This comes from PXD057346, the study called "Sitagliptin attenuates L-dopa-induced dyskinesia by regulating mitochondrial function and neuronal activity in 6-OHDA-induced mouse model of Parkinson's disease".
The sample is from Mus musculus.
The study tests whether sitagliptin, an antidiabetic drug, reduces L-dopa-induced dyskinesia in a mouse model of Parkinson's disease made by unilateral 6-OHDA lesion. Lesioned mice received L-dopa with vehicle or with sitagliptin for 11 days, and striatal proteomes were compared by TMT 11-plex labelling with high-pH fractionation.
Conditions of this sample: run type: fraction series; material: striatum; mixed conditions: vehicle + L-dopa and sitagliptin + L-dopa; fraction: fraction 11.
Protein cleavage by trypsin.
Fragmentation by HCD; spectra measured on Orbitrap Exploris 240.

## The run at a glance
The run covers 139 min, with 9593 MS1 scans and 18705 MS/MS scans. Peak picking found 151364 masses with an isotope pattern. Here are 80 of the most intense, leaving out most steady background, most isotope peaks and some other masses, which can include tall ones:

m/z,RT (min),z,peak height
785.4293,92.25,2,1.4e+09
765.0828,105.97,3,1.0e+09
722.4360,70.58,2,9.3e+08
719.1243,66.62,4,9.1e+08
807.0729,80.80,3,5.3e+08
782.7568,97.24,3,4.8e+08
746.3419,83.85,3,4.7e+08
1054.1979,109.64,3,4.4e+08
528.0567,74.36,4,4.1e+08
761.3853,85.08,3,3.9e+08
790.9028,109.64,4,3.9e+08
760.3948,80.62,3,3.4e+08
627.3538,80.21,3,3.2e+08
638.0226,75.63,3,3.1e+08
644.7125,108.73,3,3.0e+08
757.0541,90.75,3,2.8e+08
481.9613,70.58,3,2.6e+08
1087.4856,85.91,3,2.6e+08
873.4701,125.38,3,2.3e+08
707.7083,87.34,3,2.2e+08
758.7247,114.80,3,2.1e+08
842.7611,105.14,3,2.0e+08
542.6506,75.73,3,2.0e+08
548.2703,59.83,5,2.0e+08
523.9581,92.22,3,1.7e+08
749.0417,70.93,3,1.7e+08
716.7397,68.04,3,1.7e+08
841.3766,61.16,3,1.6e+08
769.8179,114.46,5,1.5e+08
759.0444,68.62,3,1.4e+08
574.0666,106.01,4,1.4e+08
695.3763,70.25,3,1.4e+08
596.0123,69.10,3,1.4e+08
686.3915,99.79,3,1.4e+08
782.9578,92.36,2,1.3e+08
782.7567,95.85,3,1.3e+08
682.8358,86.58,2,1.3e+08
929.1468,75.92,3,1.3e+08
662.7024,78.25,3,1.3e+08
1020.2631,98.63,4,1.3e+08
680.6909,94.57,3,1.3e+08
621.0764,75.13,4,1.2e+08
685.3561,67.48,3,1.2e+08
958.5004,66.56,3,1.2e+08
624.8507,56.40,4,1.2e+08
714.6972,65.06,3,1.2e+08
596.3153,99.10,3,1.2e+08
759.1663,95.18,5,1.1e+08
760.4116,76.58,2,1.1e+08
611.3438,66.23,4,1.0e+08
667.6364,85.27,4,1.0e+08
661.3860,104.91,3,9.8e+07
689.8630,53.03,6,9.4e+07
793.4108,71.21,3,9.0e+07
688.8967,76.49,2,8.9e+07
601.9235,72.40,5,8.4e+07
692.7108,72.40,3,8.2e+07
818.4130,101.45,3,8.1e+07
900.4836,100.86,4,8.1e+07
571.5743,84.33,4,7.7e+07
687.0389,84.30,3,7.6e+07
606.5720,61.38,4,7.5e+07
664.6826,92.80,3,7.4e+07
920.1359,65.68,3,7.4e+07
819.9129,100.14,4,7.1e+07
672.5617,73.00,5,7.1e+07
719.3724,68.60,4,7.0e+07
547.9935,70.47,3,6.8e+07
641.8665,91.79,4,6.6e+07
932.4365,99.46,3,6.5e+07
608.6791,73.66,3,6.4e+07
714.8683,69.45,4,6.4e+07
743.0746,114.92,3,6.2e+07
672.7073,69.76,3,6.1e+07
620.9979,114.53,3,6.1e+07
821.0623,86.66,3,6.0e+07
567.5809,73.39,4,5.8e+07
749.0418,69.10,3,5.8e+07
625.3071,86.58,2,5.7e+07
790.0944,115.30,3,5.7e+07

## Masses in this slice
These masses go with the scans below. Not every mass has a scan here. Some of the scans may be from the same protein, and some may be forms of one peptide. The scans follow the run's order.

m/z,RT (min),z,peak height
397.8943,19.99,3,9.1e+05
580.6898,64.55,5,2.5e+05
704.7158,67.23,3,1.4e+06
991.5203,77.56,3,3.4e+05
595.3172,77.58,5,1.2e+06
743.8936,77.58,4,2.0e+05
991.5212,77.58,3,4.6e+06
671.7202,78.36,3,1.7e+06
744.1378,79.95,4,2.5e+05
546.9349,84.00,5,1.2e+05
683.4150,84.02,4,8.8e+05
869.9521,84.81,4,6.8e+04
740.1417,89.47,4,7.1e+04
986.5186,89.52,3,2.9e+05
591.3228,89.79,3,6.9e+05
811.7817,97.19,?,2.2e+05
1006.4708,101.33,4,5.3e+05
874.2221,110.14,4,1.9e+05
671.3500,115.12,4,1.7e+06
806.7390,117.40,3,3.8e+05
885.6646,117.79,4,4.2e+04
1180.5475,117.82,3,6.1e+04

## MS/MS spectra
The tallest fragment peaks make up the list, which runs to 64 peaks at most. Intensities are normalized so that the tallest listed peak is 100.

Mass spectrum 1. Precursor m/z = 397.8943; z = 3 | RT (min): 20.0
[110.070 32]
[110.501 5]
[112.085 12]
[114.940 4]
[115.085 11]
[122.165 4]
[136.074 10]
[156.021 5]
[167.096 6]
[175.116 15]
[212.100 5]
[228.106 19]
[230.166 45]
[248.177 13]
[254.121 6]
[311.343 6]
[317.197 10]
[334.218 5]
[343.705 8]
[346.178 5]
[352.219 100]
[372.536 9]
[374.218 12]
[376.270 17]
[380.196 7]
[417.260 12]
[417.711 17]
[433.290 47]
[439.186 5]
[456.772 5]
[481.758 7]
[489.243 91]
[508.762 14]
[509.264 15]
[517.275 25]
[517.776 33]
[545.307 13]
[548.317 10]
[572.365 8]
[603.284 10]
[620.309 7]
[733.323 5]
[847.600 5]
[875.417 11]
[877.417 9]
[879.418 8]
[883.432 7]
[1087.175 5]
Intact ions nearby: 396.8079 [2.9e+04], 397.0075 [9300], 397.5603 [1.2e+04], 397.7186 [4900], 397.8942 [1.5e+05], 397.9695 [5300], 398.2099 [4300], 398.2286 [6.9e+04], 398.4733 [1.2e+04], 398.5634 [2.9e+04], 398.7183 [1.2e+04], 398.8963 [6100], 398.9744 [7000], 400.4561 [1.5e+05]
Assignment: [TMT6plex]-SGDNRGK[TMT6plex] (99%)
Source protein: Phosphatidylethanolamine-binding protein 1 (Pebp1, P70296)
Assignments: [(376.270, "y1 +K[TMT6plex]"), (433.290, "y2 +G"), (352.219, "y4++ +NR"), (317.197, "b1 +[TMT6plex]-S"), (374.218, "b2 +G"), (489.243, "b3 +D"), (603.284, "b4 +N"), (380.196, "b5++ +R"), (572.365, "y3-NH3"), (343.705, "y4-NH3++"), (112.085, "R-NH3 immonium"), (230.166, "intact tag")]

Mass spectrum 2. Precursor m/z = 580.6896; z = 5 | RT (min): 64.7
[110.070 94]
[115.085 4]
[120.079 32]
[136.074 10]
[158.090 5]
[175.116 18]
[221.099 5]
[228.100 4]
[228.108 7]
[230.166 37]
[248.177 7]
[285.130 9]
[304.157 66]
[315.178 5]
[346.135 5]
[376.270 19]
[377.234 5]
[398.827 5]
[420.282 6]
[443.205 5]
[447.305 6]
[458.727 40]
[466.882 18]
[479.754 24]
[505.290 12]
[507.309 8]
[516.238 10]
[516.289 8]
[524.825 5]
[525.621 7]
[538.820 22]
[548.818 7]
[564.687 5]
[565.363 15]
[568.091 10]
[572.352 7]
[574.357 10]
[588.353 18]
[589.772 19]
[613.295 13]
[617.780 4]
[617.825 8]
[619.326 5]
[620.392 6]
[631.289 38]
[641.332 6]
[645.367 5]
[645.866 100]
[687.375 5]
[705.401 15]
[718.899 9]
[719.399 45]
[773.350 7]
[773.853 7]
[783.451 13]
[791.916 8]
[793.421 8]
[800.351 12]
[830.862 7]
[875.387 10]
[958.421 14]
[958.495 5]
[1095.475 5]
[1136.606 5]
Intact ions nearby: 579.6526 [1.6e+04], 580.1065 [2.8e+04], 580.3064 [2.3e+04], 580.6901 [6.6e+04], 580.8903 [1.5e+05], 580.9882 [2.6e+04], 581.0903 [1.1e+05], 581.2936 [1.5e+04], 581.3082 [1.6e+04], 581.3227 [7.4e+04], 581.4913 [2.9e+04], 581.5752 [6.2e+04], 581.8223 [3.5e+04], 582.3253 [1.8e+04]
Assignment: [TMT6plex]-FQVDK[TMT6plex]VN[Deamidated]FHM[Oxidation]FDVGGQRDER (85%)
Source protein: Guanine nucleotide-binding protein G(olf) subunit alpha (Gnal, Q8CGK7) (or a close relative)
Assignments: [(175.116, "y1 +R"), (304.157, "y2 +E"), (458.727, "y8++"), (516.238, "y9++ +D"), (589.772, "y10++ +F"), (377.234, "b1 +[TMT6plex]-F"), (505.290, "b2 +Q"), (538.820, "b5++ +VDK[TMT6plex]"), (588.353, "b6++ +V"), (645.866, "b7++ +N[Deamidated]"), (719.399, "b8++ +F"), (525.621, "b9+++ +H"), (158.090, "y1-NH3"), (800.351, "y7-NH3"), (285.130, "internal-FH"), (572.352, "internal-VDK[TMT6plex]"), (687.375, "internal-DK[TMT6plex]VN[Deamidated]"), (110.070, "H immonium"), (120.079, "F immonium"), (230.166, "intact tag")]

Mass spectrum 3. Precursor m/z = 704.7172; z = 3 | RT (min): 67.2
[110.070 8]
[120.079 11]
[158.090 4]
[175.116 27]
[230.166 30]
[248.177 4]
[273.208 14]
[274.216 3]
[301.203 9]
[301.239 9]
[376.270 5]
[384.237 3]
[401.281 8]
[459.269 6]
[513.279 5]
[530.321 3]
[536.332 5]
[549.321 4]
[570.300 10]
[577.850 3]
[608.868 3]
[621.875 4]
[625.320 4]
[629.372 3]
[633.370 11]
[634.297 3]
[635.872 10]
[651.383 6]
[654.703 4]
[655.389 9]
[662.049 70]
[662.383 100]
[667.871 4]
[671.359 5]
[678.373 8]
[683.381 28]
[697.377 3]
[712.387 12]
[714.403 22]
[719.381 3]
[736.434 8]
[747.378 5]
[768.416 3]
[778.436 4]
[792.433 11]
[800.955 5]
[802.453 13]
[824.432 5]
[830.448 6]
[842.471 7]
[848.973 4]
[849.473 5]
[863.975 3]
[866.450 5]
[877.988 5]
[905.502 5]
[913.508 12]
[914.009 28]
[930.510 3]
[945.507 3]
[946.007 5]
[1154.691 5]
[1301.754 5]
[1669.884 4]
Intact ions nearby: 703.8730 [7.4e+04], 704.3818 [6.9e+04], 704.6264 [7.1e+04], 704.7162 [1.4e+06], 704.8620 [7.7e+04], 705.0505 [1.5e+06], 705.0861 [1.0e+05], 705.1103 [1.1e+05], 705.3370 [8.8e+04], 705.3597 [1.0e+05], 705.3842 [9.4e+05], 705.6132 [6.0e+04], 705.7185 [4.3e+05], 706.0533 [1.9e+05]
Assignment: [TMT6plex]-AM[Oxidation]EGIFM[Oxidation]K[TMT6plex]PSELLR (99%)
Source protein: Stromal cell-derived factor 2 (Sdf2, Q9DCT5)
Assignments: [(175.116, "y1 +R"), (401.281, "y3 +LL"), (530.321, "y4 +E"), (714.403, "y6 +PS"), (536.332, "y7++ +K[TMT6plex]"), (683.381, "y9++ +FM[Oxidation]"), (301.203, "b1 +[TMT6plex]-A"), (634.297, "b4 +M[Oxidation]EG"), (747.378, "b5 +I"), (158.090, "y1-NH3"), (697.377, "y6-NH3"), (1154.691, "y8-CH4SO"), (1301.754, "y9-CH4SO"), (651.383, "y9-CH4SO++"), (384.237, "b2-CH4SO"), (513.279, "b3-CH4SO"), (570.300, "b4-CH4SO"), (830.448, "b6-CH4SO"), (273.208, "a1"), (719.381, "a5"), (120.079, "F immonium"), (230.166, "intact tag")]

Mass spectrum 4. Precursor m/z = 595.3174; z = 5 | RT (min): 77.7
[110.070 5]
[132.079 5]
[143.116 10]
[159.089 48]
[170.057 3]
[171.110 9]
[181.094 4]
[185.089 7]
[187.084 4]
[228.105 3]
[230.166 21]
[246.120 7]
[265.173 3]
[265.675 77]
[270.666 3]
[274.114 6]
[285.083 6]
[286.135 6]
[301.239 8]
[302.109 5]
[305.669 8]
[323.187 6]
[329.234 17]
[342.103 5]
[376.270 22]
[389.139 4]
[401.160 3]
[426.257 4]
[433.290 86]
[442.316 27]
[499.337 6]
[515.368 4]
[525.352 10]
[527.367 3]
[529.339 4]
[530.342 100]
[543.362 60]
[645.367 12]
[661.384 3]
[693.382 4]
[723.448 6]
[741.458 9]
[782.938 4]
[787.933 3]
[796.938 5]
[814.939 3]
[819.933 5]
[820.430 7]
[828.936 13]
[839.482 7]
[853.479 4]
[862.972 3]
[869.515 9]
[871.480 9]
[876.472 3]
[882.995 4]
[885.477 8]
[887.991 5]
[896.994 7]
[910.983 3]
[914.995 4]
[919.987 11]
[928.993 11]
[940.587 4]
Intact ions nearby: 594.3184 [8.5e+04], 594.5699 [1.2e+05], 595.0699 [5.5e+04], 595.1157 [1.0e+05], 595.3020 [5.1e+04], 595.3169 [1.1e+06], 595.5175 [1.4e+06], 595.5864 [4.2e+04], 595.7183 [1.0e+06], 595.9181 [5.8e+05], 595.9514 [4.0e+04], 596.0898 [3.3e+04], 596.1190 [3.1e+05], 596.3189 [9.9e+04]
Assignment: [TMT6plex]-VLTPTQVM[Oxidation]NRPSSISWDGLDPGK[TMT6plex] (99%)
Source protein: Phosphatidylethanolamine-binding protein 1 (Pebp1, P70296)
Assignments: [(376.270, "y1 +K[TMT6plex]"), (433.290, "y2 +G"), (530.342, "y3 +P"), (265.675, "y3++"), (645.367, "y4 +D"), (323.187, "y4++"), (329.234, "b1 +[TMT6plex]-V"), (442.316, "b2 +L"), (543.362, "b3 +T"), (741.458, "b5 +PT"), (869.515, "b6 +Q"), (693.382, "b10++"), (828.936, "b13++ +PSS"), (885.477, "b14++ +I"), (928.993, "b15++ +S"), (525.352, "b3-H2O"), (723.448, "b5-H2O"), (819.933, "b13-H2O++"), (820.430, "b13-NH3++"), (876.472, "b14-H2O++"), (919.987, "b15-H2O++"), (301.239, "a1"), (515.368, "a3"), (143.116, "internal-GL-CO"), (171.110, "internal-GL"), (185.089, "internal-PS"), (246.120, "internal-SW-CO"), (274.114, "internal-SW"), (286.135, "internal-DGL"), (302.109, "internal-WD"), (389.139, "internal-SWD"), (401.160, "internal-DGLD"), (159.089, "W immonium"), (230.166, "intact tag")]

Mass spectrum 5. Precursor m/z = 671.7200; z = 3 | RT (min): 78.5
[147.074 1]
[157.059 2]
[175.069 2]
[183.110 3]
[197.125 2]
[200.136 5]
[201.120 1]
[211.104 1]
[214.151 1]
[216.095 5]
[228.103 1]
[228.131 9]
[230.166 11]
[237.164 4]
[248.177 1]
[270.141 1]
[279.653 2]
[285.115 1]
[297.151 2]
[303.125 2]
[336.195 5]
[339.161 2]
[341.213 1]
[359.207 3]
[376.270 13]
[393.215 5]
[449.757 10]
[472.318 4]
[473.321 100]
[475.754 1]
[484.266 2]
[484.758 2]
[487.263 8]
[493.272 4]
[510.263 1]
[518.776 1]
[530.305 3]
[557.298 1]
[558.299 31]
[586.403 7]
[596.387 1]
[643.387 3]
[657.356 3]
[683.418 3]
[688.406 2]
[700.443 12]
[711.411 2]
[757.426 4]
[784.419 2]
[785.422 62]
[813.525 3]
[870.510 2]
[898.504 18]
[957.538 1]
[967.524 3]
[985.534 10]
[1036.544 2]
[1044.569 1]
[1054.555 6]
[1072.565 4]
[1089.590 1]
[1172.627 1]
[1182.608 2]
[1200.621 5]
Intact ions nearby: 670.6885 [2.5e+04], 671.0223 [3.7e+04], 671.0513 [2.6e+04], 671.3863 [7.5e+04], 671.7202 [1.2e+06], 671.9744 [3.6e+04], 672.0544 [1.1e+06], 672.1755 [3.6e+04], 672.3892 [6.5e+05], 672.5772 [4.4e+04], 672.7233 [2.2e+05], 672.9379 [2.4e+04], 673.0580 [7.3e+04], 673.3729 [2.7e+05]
Assignment: [TMT6plex]-EQALNLSSQLNIPK[TMT6plex] (99%)
Source protein: Protein PTHB1 (Bbs9, Q811G0)
Assignments: [(376.270, "y1 +K[TMT6plex]"), (473.321, "y2 +P"), (237.164, "y2++"), (586.403, "y3 +I"), (700.443, "y4 +N"), (813.525, "y5 +L"), (359.207, "b1 +[TMT6plex]-E"), (487.263, "b2 +Q"), (558.299, "b3 +A"), (785.422, "b5 +LN"), (898.504, "b6 +L"), (985.534, "b7 +S"), (1072.565, "b8 +S"), (1200.621, "b9 +Q"), (683.418, "y4-NH3"), (967.524, "b7-H2O"), (1054.555, "b8-H2O"), (1182.608, "b9-H2O"), (530.305, "a3"), (757.426, "a5"), (870.510, "a6"), (957.538, "a7"), (1044.569, "a8"), (1172.627, "a9"), (147.074, "internal-SS-CO"), (157.059, "internal-SS-H2O"), (175.069, "internal-SS"), (183.110, "internal-LS-H2O"), (200.136, "internal-LN-CO"), (201.120, "internal-LS"), (216.095, "internal-SQ"), (228.131, "internal-LN"), (285.115, "internal-SSQ-H2O"), (303.125, "internal-SSQ"), (341.213, "internal-LNL"), (230.166, "intact tag")]

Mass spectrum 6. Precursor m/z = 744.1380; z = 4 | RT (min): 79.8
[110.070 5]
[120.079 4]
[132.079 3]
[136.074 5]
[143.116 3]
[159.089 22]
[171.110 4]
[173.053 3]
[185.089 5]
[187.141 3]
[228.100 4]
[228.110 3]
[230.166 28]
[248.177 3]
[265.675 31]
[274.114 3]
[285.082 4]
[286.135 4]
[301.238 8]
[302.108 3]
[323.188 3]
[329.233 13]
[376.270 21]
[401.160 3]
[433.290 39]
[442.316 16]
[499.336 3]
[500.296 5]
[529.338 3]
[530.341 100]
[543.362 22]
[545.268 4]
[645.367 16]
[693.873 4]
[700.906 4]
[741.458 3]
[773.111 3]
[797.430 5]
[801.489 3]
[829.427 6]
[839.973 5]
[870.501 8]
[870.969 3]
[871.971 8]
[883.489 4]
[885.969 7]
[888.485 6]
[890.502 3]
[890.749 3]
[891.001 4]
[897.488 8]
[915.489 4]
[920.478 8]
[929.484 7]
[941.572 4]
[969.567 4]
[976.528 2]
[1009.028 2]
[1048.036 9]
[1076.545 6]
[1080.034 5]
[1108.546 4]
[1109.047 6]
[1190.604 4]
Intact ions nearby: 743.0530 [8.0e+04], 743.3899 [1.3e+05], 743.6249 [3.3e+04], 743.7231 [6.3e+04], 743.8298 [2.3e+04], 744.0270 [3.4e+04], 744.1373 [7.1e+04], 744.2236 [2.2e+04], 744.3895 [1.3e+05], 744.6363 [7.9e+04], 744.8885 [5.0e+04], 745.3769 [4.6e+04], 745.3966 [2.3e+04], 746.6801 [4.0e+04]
Against scan 4, the neutral mass is about 0.97 Da heavier. Recurring here: that scan's b3, b5, y1, y2, y3, y3++, y4 and y4++. Moved by the same mass, divided by the ion's charge: that scan's b6 to 870.501, b10++ to 693.873, b13++ to 829.427, b14++ to 885.969, b15++ to 929.484.
Assignment: [TMT6plex]-VLTPTQ[Deamidated]VM[Oxidation]NRPSSISWDGLDPGK[TMT6plex] (95%)
Source protein: Phosphatidylethanolamine-binding protein 1 (Pebp1, P70296)
Assignments: [(376.270, "y1 +K[TMT6plex]"), (433.290, "y2 +G"), (530.341, "y3 +P"), (265.675, "y3++"), (645.367, "y4 +D"), (323.188, "y4++"), (329.233, "b1 +[TMT6plex]-V"), (442.316, "b2 +L"), (543.362, "b3 +T"), (741.458, "b5 +PT"), (870.501, "b6 +Q[Deamidated]"), (969.567, "b7 +V"), (693.873, "b10++ +M[Oxidation]NR"), (829.427, "b13++ +PSS"), (885.969, "b14++ +I"), (929.484, "b15++ +S"), (1080.034, "b17++ +WD"), (1108.546, "b18++ +G"), (920.478, "b15-H2O++"), (301.238, "a1"), (941.572, "a7"), (143.116, "internal-GL-CO"), (171.110, "internal-GL"), (173.053, "internal-DG"), (185.089, "internal-PS"), (274.114, "internal-SW"), (286.135, "internal-DGL"), (302.108, "internal-WD"), (401.160, "internal-DGLD"), (159.089, "W immonium"), (230.166, "intact tag"), (1109.047, "b18++ isotope")]

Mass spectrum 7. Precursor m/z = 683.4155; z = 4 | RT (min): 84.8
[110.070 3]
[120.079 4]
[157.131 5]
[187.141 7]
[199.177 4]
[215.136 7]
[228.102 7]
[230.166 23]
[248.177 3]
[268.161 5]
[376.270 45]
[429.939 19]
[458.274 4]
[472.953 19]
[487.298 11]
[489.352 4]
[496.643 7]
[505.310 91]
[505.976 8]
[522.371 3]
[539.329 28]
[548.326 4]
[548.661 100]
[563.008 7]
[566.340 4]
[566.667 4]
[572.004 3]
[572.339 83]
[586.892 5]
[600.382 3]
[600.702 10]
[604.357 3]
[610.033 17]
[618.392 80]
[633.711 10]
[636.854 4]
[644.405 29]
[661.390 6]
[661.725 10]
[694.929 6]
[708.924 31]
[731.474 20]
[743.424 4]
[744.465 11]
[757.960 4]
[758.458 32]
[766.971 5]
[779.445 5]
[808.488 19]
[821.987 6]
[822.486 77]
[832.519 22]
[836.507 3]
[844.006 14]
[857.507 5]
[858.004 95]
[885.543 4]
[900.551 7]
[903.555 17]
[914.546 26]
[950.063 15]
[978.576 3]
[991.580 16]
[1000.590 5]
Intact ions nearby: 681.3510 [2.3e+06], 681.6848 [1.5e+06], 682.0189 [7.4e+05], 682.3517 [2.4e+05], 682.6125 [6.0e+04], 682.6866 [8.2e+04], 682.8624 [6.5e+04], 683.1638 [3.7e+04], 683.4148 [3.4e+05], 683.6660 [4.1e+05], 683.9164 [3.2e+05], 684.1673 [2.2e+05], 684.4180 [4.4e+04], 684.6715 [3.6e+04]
Assignment: [TMT6plex]-VK[TMT6plex]K[TMT6plex]EDEVQAIATLIEK[TMT6plex] (99%)
Source protein: Coiled-coil domain-containing protein 43 (Ccdc43, Q9CR29)
Assignments: [(376.270, "y1 +K[TMT6plex]"), (505.310, "y2 +E"), (618.392, "y3 +I"), (731.474, "y4 +L"), (832.519, "y5 +T"), (903.555, "y6 +A"), (522.371, "b3++ +[TMT6plex]-VK[TMT6plex]K[TMT6plex]"), (586.892, "b4++ +E"), (644.405, "b5++ +D"), (429.939, "b5+++"), (708.924, "b6++ +E"), (472.953, "b6+++"), (758.458, "b7++ +V"), (505.976, "b7+++"), (822.486, "b8++ +Q"), (548.661, "b8+++"), (858.004, "b9++ +A"), (572.339, "b9+++"), (914.546, "b10++ +I"), (610.033, "b10+++"), (950.063, "b11++ +A"), (633.711, "b11+++"), (1000.590, "b12++ +T"), (487.298, "y2-H2O"), (600.382, "y3-H2O"), (885.543, "y6-H2O"), (991.580, "b12-H2O++"), (187.141, "internal-TL-CO"), (215.136, "internal-TL"), (230.166, "intact tag")]

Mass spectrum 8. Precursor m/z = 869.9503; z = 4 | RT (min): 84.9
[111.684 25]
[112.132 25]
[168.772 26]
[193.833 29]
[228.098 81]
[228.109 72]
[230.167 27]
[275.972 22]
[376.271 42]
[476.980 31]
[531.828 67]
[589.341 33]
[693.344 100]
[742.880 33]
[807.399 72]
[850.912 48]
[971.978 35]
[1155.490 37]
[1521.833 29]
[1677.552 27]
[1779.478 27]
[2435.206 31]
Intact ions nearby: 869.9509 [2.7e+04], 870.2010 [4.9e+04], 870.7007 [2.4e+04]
Assignment: [TMT6plex]-IREYFGGFGEVESIELPM[Oxidation]DNK[TMT6plex]TNK[TMT6plex] (90%)
Source protein: Heterogeneous nuclear ribonucleoprotein D0 (Hnrnpd, Q60668)
Assignments: [(376.271, "y1 +K[TMT6plex]"), (531.828, "y5++"), (589.341, "y6++ +D"), (693.344, "b10++"), (742.880, "b11++ +V"), (807.399, "b12++ +E"), (850.912, "b13++ +S"), (971.978, "b15++ +IE"), (230.167, "intact tag")]

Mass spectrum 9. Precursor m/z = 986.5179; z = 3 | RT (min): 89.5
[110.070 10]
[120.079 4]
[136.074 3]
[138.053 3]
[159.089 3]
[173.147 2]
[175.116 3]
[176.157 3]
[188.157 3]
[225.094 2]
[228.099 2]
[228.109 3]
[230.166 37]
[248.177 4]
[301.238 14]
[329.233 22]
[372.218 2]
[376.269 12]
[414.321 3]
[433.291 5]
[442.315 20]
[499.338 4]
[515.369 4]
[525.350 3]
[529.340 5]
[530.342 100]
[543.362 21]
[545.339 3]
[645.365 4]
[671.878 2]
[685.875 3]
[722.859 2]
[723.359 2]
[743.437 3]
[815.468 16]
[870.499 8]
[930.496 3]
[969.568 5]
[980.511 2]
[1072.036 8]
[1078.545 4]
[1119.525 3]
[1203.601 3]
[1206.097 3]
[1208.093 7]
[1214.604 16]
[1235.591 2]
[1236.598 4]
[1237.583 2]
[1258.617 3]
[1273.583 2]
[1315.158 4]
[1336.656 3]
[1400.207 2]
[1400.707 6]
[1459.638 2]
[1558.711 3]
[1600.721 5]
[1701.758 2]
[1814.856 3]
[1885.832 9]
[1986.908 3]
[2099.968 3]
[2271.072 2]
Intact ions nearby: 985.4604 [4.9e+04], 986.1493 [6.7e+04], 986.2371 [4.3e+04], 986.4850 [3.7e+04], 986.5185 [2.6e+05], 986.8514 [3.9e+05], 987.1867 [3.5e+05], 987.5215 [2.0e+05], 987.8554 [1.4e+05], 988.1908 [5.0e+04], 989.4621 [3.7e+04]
Compared with scan 6, the neutral mass is about 15.99 Da lighter. Shared peaks include that scan's b2, b3, b6, b7, y1, y2, y3 and y4. Shifted by that mass, divided by the ion's charge: scan 6's b10++ to 685.875, b17++ to 1072.036.
Assignment: [TMT6plex]-VLTPTQ[Deamidated]VMNRPSSISWDGLDPGK[TMT6plex] (95%)
Source protein: Phosphatidylethanolamine-binding protein 1 (Pebp1, P70296)
Assignments: [(376.269, "y1 +K[TMT6plex]"), (433.291, "y2 +G"), (530.342, "y3 +P"), (645.365, "y4 +D"), (815.468, "y6 +GL"), (930.496, "y7 +D"), (1203.601, "y9 +SW"), (1208.093, "y20++"), (1258.617, "y21++ +T"), (1315.158, "y22++ +L"), (329.233, "b1 +[TMT6plex]-V"), (442.315, "b2 +L"), (543.362, "b3 +T"), (870.499, "b6 +PTQ[Deamidated]"), (969.568, "b7 +V"), (685.875, "b10++ +MNR"), (1072.036, "b17++"), (1214.604, "b20++ +GLD"), (525.350, "b3-H2O"), (1206.097, "b20-NH3++"), (301.238, "a1"), (414.321, "a2"), (515.369, "a3"), (980.511, "precursor-H2O+++"), (159.089, "W immonium"), (230.166, "intact tag")]

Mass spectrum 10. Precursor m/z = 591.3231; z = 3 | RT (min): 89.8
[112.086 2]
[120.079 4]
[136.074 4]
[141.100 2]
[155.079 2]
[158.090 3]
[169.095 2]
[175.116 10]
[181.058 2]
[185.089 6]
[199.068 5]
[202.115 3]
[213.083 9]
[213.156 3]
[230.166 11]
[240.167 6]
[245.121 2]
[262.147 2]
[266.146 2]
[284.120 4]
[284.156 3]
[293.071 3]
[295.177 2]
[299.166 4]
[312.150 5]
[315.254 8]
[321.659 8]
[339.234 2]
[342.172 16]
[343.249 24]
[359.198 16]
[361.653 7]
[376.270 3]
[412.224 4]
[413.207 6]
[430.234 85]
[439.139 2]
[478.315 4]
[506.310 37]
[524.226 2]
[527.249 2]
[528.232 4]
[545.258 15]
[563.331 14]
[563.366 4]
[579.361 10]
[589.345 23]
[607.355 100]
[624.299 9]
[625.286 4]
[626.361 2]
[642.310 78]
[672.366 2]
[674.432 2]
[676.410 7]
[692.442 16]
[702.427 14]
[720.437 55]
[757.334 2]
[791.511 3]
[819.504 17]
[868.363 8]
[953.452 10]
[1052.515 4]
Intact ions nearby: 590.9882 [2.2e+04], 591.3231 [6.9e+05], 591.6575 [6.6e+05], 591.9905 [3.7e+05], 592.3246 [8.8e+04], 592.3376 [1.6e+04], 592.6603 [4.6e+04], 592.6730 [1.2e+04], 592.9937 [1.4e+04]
Assignment: [TMT6plex]-LYTLVLT[Dehydrated]DPDAPSR (85%)
Source protein: Phosphatidylethanolamine-binding protein 1 (Pebp1, P70296)
Assignments: [(175.116, "y1 +R"), (262.147, "y2 +S"), (359.198, "y3 +P"), (430.234, "y4 +A"), (545.258, "y5 +D"), (642.310, "y6 +P"), (321.659, "y6++"), (757.334, "y7 +D"), (953.452, "y9 +LT[Dehydrated]"), (1052.515, "y10 +V"), (343.249, "b1 +[TMT6plex]-L"), (506.310, "b2 +Y"), (607.355, "b3 +T"), (720.437, "b4 +L"), (819.504, "b5 +V"), (158.090, "y1-NH3"), (245.121, "y2-NH3"), (342.172, "y3-NH3"), (412.224, "y4-H2O"), (413.207, "y4-NH3"), (527.249, "y5-H2O"), (528.232, "y5-NH3"), (624.299, "y6-H2O"), (625.286, "y6-NH3"), (589.345, "b3-H2O"), (702.427, "b4-H2O"), (315.254, "a1"), (478.315, "a2"), (579.361, "a3"), (692.442, "a4"), (791.511, "a5"), (141.100, "internal-AP-CO"), (169.095, "internal-AP"), (181.058, "internal-T[Dehydrated]D-H2O"), (185.089, "internal-PS"), (199.068, "internal-T[Dehydrated]D"), (213.083, "internal-DP"), (213.156, "internal-LV"), (284.120, "internal-PDA"), (312.150, "internal-LT[Dehydrated]D"), (112.086, "R-NH3 immonium"), (136.074, "Y immonium"), (230.166, "intact tag")]

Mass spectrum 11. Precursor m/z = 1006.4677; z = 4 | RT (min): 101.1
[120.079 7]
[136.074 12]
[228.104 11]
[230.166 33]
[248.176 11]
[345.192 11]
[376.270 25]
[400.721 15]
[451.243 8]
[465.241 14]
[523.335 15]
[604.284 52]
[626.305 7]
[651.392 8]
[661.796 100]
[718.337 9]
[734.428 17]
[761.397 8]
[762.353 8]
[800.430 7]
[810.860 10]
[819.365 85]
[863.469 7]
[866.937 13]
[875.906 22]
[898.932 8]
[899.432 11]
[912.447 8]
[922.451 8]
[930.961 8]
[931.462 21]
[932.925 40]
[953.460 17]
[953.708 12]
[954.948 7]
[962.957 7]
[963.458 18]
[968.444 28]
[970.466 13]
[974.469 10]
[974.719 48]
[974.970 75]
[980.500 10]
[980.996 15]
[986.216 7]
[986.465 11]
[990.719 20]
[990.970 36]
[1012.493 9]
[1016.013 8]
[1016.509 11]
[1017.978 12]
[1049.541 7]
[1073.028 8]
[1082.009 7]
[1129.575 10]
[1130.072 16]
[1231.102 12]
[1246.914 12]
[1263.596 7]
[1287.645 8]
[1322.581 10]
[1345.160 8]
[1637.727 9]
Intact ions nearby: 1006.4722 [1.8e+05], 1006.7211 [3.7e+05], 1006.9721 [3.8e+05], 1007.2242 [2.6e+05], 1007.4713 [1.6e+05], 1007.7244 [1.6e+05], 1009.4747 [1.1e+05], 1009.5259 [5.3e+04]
Assignment: [TMT6plex]-DALRDEYDDLSDLNAVQM[Oxidation]ESVREWEM[Oxidation]QFK[TMT6plex] (99%)
Source protein: Membrane-associated progesterone receptor component 2 (Pgrmc2, Q80UU9)
Assignments: [(376.270, "y1 +K[TMT6plex]"), (523.335, "y2 +F"), (651.392, "y3 +Q"), (345.192, "b1 +[TMT6plex]-D"), (800.430, "b5"), (400.721, "b5++"), (465.241, "b6++ +E"), (604.284, "b8++ +YD"), (1322.581, "b9 +D"), (661.796, "b9++"), (718.337, "b10++ +L"), (1637.727, "b12 +SD"), (819.365, "b12++"), (875.906, "b13++ +L"), (932.925, "b14++ +N"), (968.444, "b15++ +A"), (1017.978, "b16++ +V"), (1082.009, "b17++ +Q"), (734.428, "y4-CH4SO"), (863.469, "y5-CH4SO"), (1049.541, "y6-CH4SO"), (912.447, "b6-NH3"), (810.860, "b12-NH3++"), (120.079, "F immonium"), (136.074, "Y immonium"), (230.166, "intact tag")]

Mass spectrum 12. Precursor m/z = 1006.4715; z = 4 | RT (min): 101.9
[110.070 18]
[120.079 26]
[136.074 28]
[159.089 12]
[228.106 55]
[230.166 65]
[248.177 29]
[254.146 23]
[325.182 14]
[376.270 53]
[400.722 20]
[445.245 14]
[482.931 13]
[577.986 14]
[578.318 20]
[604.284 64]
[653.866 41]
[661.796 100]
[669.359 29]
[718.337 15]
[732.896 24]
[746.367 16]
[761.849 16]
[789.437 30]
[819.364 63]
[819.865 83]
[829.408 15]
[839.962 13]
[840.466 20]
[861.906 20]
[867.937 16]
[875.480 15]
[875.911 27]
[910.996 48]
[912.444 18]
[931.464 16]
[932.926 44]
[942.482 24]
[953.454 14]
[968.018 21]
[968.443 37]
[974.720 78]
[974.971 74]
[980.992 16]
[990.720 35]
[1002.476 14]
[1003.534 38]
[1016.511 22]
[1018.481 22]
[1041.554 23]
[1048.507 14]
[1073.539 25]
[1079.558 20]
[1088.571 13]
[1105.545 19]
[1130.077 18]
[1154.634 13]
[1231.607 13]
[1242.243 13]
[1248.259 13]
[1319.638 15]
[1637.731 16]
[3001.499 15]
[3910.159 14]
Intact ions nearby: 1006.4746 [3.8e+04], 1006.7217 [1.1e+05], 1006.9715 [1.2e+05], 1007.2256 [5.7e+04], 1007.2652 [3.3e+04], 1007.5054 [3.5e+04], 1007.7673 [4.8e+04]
The same precursor as scan 11. Shared peaks include scan 11's b9++, b10++, b12, b12++, b13++, b14++, b15++ and y1.
Assignment: [TMT6plex]-DALRDEYDDLSDLNAVQM[Oxidation]ESVREWEM[Oxidation]QFK[TMT6plex] (90%)
Source protein: Membrane-associated progesterone receptor component 2 (Pgrmc2, Q80UU9)
Assignments: [(376.270, "y1 +K[TMT6plex]"), (400.722, "b5++"), (604.284, "b8++ +EYD"), (661.796, "b9++ +D"), (718.337, "b10++ +L"), (761.849, "b11++ +S"), (1637.731, "b12 +D"), (819.364, "b12++"), (875.911, "b13++ +L"), (932.926, "b14++ +N"), (968.443, "b15++ +A"), (912.444, "b6-NH3"), (120.079, "F immonium"), (136.074, "Y immonium"), (159.089, "W immonium"), (230.166, "intact tag"), (819.865, "b12++ isotope")]

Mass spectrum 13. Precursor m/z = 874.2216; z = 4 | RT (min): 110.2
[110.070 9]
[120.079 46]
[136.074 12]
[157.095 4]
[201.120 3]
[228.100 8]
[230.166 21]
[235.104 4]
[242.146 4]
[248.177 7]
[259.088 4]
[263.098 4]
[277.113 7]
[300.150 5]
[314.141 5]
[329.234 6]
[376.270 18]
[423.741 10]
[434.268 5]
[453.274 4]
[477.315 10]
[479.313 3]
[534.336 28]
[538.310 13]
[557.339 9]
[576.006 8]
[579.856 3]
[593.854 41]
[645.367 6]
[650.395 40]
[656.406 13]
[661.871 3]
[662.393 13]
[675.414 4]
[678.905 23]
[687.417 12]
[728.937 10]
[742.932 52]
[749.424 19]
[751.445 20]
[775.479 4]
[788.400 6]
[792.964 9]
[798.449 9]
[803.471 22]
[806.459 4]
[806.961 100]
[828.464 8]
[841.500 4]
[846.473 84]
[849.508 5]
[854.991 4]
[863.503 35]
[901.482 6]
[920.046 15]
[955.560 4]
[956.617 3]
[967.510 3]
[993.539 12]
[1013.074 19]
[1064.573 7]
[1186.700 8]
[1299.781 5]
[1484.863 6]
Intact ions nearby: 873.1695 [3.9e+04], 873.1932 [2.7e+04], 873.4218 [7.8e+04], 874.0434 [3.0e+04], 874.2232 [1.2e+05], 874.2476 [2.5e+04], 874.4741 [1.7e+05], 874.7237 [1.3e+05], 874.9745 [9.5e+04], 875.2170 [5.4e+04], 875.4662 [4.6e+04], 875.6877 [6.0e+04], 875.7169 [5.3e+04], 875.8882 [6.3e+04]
Assignment: [TMT6plex]-VK[TMT6plex]AAQTELGQQILADFEEAFPSQGTK[TMT6plex] (99%)
Source protein: Vacuolar protein sorting-associated protein 53 homolog (Vps53, Q8CCB4)
Assignments: [(376.270, "y1 +K[TMT6plex]"), (477.315, "y2 +T"), (534.336, "y3 +G"), (662.393, "y4 +Q"), (749.424, "y5 +S"), (846.473, "y6 +P"), (423.741, "y6++"), (993.539, "y7 +F"), (1064.573, "y8 +A"), (329.234, "b1 +[TMT6plex]-V"), (956.617, "b5"), (1186.700, "b7 +TE"), (593.854, "b7++"), (1299.781, "b8 +L"), (650.395, "b8++"), (678.905, "b9++ +G"), (1484.863, "b10 +Q"), (742.932, "b10++"), (806.961, "b11++ +Q"), (863.503, "b12++ +I"), (920.046, "b13++ +L"), (955.560, "b14++ +A"), (1013.074, "b15++ +D"), (645.367, "y4-NH3"), (828.464, "y6-H2O"), (798.449, "b11-NH3++"), (854.991, "b12-NH3++"), (235.104, "internal-DF-CO"), (242.146, "internal-QI"), (259.088, "internal-EE"), (263.098, "internal-DF"), (277.113, "internal-FE"), (300.150, "internal-ELG"), (314.141, "internal-GQQ"), (120.079, "F immonium"), (230.166, "intact tag")]

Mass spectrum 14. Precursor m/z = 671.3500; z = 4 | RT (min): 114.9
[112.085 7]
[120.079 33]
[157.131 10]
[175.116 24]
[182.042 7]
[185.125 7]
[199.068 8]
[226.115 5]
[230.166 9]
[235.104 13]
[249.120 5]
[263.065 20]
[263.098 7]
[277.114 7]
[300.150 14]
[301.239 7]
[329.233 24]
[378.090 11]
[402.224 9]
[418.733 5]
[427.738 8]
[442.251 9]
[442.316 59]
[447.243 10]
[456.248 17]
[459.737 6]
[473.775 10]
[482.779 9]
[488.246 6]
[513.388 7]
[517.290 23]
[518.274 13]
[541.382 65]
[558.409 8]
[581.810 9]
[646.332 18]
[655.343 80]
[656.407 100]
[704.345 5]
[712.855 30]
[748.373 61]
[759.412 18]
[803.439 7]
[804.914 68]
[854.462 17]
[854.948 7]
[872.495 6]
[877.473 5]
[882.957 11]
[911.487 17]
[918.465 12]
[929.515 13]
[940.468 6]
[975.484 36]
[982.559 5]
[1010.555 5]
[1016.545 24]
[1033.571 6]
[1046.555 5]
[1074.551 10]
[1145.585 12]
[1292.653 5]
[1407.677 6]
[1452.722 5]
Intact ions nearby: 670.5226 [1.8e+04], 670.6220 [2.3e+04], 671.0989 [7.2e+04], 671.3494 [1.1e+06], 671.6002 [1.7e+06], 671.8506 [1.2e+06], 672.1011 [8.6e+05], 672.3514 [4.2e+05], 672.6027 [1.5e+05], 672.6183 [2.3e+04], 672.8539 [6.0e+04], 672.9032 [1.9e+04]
Assignment: [TMT6plex]-VLVDM[Oxidation]DGVLADFESGLLQGFRR (99%)
Source protein: 5'(3')-deoxyribonucleotidase, cytosolic type (Nt5c, Q9JM14)
Assignments: [(175.116, "y1 +R"), (473.775, "y8++"), (1033.571, "y9 +S"), (517.290, "y9++"), (581.810, "y10++ +E"), (655.343, "y11++ +F"), (712.855, "y12++ +D"), (748.373, "y13++ +A"), (804.914, "y14++ +L"), (882.957, "y16++ +GV"), (940.468, "y17++ +D"), (329.233, "b1 +[TMT6plex]-V"), (442.316, "b2 +L"), (541.382, "b3 +V"), (656.407, "b4 +D"), (803.439, "b5 +M[Oxidation]"), (918.465, "b6 +D"), (975.484, "b7 +G"), (1074.551, "b8 +V"), (518.274, "y4-NH3"), (646.332, "y5-NH3"), (759.412, "y6-NH3"), (872.495, "y7-NH3"), (929.515, "y8-NH3"), (1016.545, "y9-NH3"), (1145.585, "y10-NH3"), (1292.653, "y11-NH3"), (1407.677, "y12-NH3"), (704.345, "y12-NH3++"), (854.462, "b6-CH4SO"), (911.487, "b7-CH4SO"), (1010.555, "b8-CH4SO"), (301.239, "a1"), (513.388, "a3"), (1046.555, "a8"), (157.131, "internal-LA-CO"), (185.125, "internal-LA"), (235.104, "internal-DF-CO"), (249.120, "internal-FE-CO"), (263.065, "internal-DM[Oxidation]"), (263.098, "internal-DF"), (277.114, "internal-FE"), (300.150, "internal-LAD"), (378.090, "internal-DM[Oxidation]D"), (112.085, "R-NH3 immonium"), (120.079, "F immonium"), (230.166, "intact tag")]

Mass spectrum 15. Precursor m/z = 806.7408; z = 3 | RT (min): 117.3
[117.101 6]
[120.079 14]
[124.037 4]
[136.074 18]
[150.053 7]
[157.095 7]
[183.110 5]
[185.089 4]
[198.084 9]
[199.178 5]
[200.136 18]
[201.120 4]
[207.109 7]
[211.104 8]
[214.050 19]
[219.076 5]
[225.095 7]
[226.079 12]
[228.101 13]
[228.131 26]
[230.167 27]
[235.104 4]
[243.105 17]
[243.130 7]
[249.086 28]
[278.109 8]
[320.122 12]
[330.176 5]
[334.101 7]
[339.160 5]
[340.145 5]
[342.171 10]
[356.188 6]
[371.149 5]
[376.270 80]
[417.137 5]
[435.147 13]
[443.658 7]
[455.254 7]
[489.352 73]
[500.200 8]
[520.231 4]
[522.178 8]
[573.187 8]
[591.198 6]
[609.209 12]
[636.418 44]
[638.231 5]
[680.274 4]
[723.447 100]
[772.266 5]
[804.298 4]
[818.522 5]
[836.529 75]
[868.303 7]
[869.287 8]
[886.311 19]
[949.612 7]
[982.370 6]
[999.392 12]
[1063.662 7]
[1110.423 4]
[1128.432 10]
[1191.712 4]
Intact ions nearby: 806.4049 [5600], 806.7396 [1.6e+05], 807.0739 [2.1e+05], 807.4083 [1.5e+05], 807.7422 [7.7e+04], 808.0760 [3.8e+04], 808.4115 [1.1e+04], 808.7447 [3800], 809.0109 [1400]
Assignment: TM[Oxidation]ADSSYNLEVQNILSFLK[TMT6plex] (99%)
Source protein: Fermitin family homolog 2 (Fermt2, Q8CIB5)
Assignments: [(376.270, "y1 +K[TMT6plex]"), (489.352, "y2 +L"), (636.418, "y3 +F"), (723.447, "y4 +S"), (836.529, "y5 +L"), (949.612, "y6 +I"), (1063.662, "y7 +N"), (1191.712, "y8 +Q"), (249.086, "b2 +TM[Oxidation]"), (320.122, "b3 +A"), (435.147, "b4 +D"), (522.178, "b5 +S"), (609.209, "b6 +S"), (772.266, "b7 +Y"), (886.311, "b8 +N"), (999.392, "b9 +L"), (1128.432, "b10 +E"), (818.522, "y5-H2O"), (185.089, "b2-CH4SO"), (371.149, "b4-CH4SO"), (417.137, "b4-H2O"), (591.198, "b6-H2O"), (868.303, "b8-H2O"), (869.287, "b8-NH3"), (982.370, "b9-NH3"), (1110.423, "b10-H2O"), (183.110, "internal-LS-H2O"), (200.136, "internal-NL-CO"), (201.120, "internal-LS"), (207.109, "internal-SF-CO"), (219.076, "internal-M[Oxidation]A"), (228.131, "internal-NL"), (235.104, "internal-SF"), (243.105, "internal-QN"), (243.130, "internal-LE"), (278.109, "internal-YN"), (334.101, "internal-M[Oxidation]AD"), (342.171, "internal-VQN"), (356.188, "internal-QNI"), (455.254, "internal-VQNI"), (520.231, "internal-YNLE"), (120.079, "F immonium"), (136.074, "Y immonium"), (230.167, "intact tag")]

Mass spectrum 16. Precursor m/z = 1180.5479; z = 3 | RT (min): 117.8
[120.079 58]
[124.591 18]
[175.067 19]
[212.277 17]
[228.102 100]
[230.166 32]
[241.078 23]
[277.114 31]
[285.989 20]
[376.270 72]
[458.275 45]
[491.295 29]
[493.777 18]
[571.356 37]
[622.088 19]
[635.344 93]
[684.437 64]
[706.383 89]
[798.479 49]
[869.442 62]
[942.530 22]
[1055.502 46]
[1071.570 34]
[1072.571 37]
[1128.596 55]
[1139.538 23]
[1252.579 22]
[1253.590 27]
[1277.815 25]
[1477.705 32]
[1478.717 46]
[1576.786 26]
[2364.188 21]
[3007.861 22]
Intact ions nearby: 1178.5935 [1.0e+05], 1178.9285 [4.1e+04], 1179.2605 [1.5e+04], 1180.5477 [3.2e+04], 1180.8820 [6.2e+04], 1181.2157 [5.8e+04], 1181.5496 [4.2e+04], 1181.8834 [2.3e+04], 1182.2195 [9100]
Assignment: [TMT6plex]-LDLLNSGEGFSDVFEEEINM[Oxidation]GEYAGSDK[TMT6plex] (99%)
Source protein: DENN domain-containing protein 1A (Dennd1a, Q8K382)
Assignments: [(376.270, "y1 +K[TMT6plex]"), (491.295, "y2 +D"), (635.344, "y4 +GS"), (706.383, "y5 +A"), (869.442, "y6 +Y"), (1055.502, "y8 +GE"), (458.275, "b2 +[TMT6plex]-LD"), (571.356, "b3 +L"), (684.437, "b4 +L"), (798.479, "b5 +N"), (942.530, "b7 +SG"), (1071.570, "b8 +E"), (1128.596, "b9 +G"), (1477.705, "b12 +FSD"), (1576.786, "b13 +V"), (1252.579, "y10-CH4SO"), (277.114, "internal-FE"), (120.079, "F immonium"), (230.166, "intact tag"), (1072.571, "b8 isotope"), (1253.590, "y10-CH4SO isotope"), (1478.717, "b12 isotope")]

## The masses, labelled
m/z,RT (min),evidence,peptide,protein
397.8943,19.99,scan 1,[TMT6plex]-SGDNRGK[TMT6plex],Pebp1
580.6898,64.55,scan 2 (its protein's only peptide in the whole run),[TMT6plex]-FQVDK[TMT6plex]VN[Deamidated]FHM[Oxidation]FDVGGQRDER,Gnal (or a close relative) (rests on one peptide)
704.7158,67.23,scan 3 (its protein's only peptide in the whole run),[TMT6plex]-AM[Oxidation]EGIFM[Oxidation]K[TMT6plex]PSELLR,Sdf2 (rests on one peptide)
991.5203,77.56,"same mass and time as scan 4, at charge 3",[TMT6plex]-VLTPTQVM[Oxidation]NRPSSISWDGLDPGK[TMT6plex],Pebp1
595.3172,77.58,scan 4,[TMT6plex]-VLTPTQVM[Oxidation]NRPSSISWDGLDPGK[TMT6plex],Pebp1
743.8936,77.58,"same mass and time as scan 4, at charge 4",[TMT6plex]-VLTPTQVM[Oxidation]NRPSSISWDGLDPGK[TMT6plex],Pebp1
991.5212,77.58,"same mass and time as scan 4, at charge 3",[TMT6plex]-VLTPTQVM[Oxidation]NRPSSISWDGLDPGK[TMT6plex],Pebp1
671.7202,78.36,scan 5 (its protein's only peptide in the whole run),[TMT6plex]-EQALNLSSQLNIPK[TMT6plex],Bbs9 (rests on one peptide)
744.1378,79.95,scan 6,[TMT6plex]-VLTPTQ[Deamidated]VM[Oxidation]NRPSSISWDGLDPGK[TMT6plex],Pebp1
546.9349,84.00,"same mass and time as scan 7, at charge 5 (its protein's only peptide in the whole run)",[TMT6plex]-VK[TMT6plex]K[TMT6plex]EDEVQAIATLIEK[TMT6plex],Ccdc43 (rests on one peptide)
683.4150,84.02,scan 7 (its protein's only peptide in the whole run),[TMT6plex]-VK[TMT6plex]K[TMT6plex]EDEVQAIATLIEK[TMT6plex],Ccdc43 (rests on one peptide)
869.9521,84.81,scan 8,[TMT6plex]-IREYFGGFGEVESIELPM[Oxidation]DNK[TMT6plex]TNK[TMT6plex],Hnrnpd
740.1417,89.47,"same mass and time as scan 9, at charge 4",[TMT6plex]-VLTPTQ[Deamidated]VMNRPSSISWDGLDPGK[TMT6plex],Pebp1
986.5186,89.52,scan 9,[TMT6plex]-VLTPTQ[Deamidated]VMNRPSSISWDGLDPGK[TMT6plex],Pebp1
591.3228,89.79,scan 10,[TMT6plex]-LYTLVLT[Dehydrated]DPDAPSR,Pebp1
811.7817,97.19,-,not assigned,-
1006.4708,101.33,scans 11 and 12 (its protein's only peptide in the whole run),[TMT6plex]-DALRDEYDDLSDLNAVQM[Oxidation]ESVREWEM[Oxidation]QFK[TMT6plex],Pgrmc2 (rests on one peptide)
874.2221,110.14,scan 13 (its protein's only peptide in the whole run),[TMT6plex]-VK[TMT6plex]AAQTELGQQILADFEEAFPSQGTK[TMT6plex],Vps53 (rests on one peptide)
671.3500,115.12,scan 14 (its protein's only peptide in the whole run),[TMT6plex]-VLVDM[Oxidation]DGVLADFESGLLQGFRR,Nt5c (rests on one peptide)
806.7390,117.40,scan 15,TM[Oxidation]ADSSYNLEVQNILSFLK[TMT6plex],Fermt2
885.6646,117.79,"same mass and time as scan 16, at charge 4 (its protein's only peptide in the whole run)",[TMT6plex]-LDLLNSGEGFSDVFEEEINM[Oxidation]GEYAGSDK[TMT6plex],Dennd1a (rests on one peptide)
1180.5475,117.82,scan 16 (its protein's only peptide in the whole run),[TMT6plex]-LDLLNSGEGFSDVFEEEINM[Oxidation]GEYAGSDK[TMT6plex],Dennd1a (rests on one peptide)

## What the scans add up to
- Scans 1, 4, 6, 9 and 10: 3 peptides of Phosphatidylethanolamine-binding protein 1 (Pebp1, P70296). These scans cover residues 40-76 and 142-148 of its 187 residues.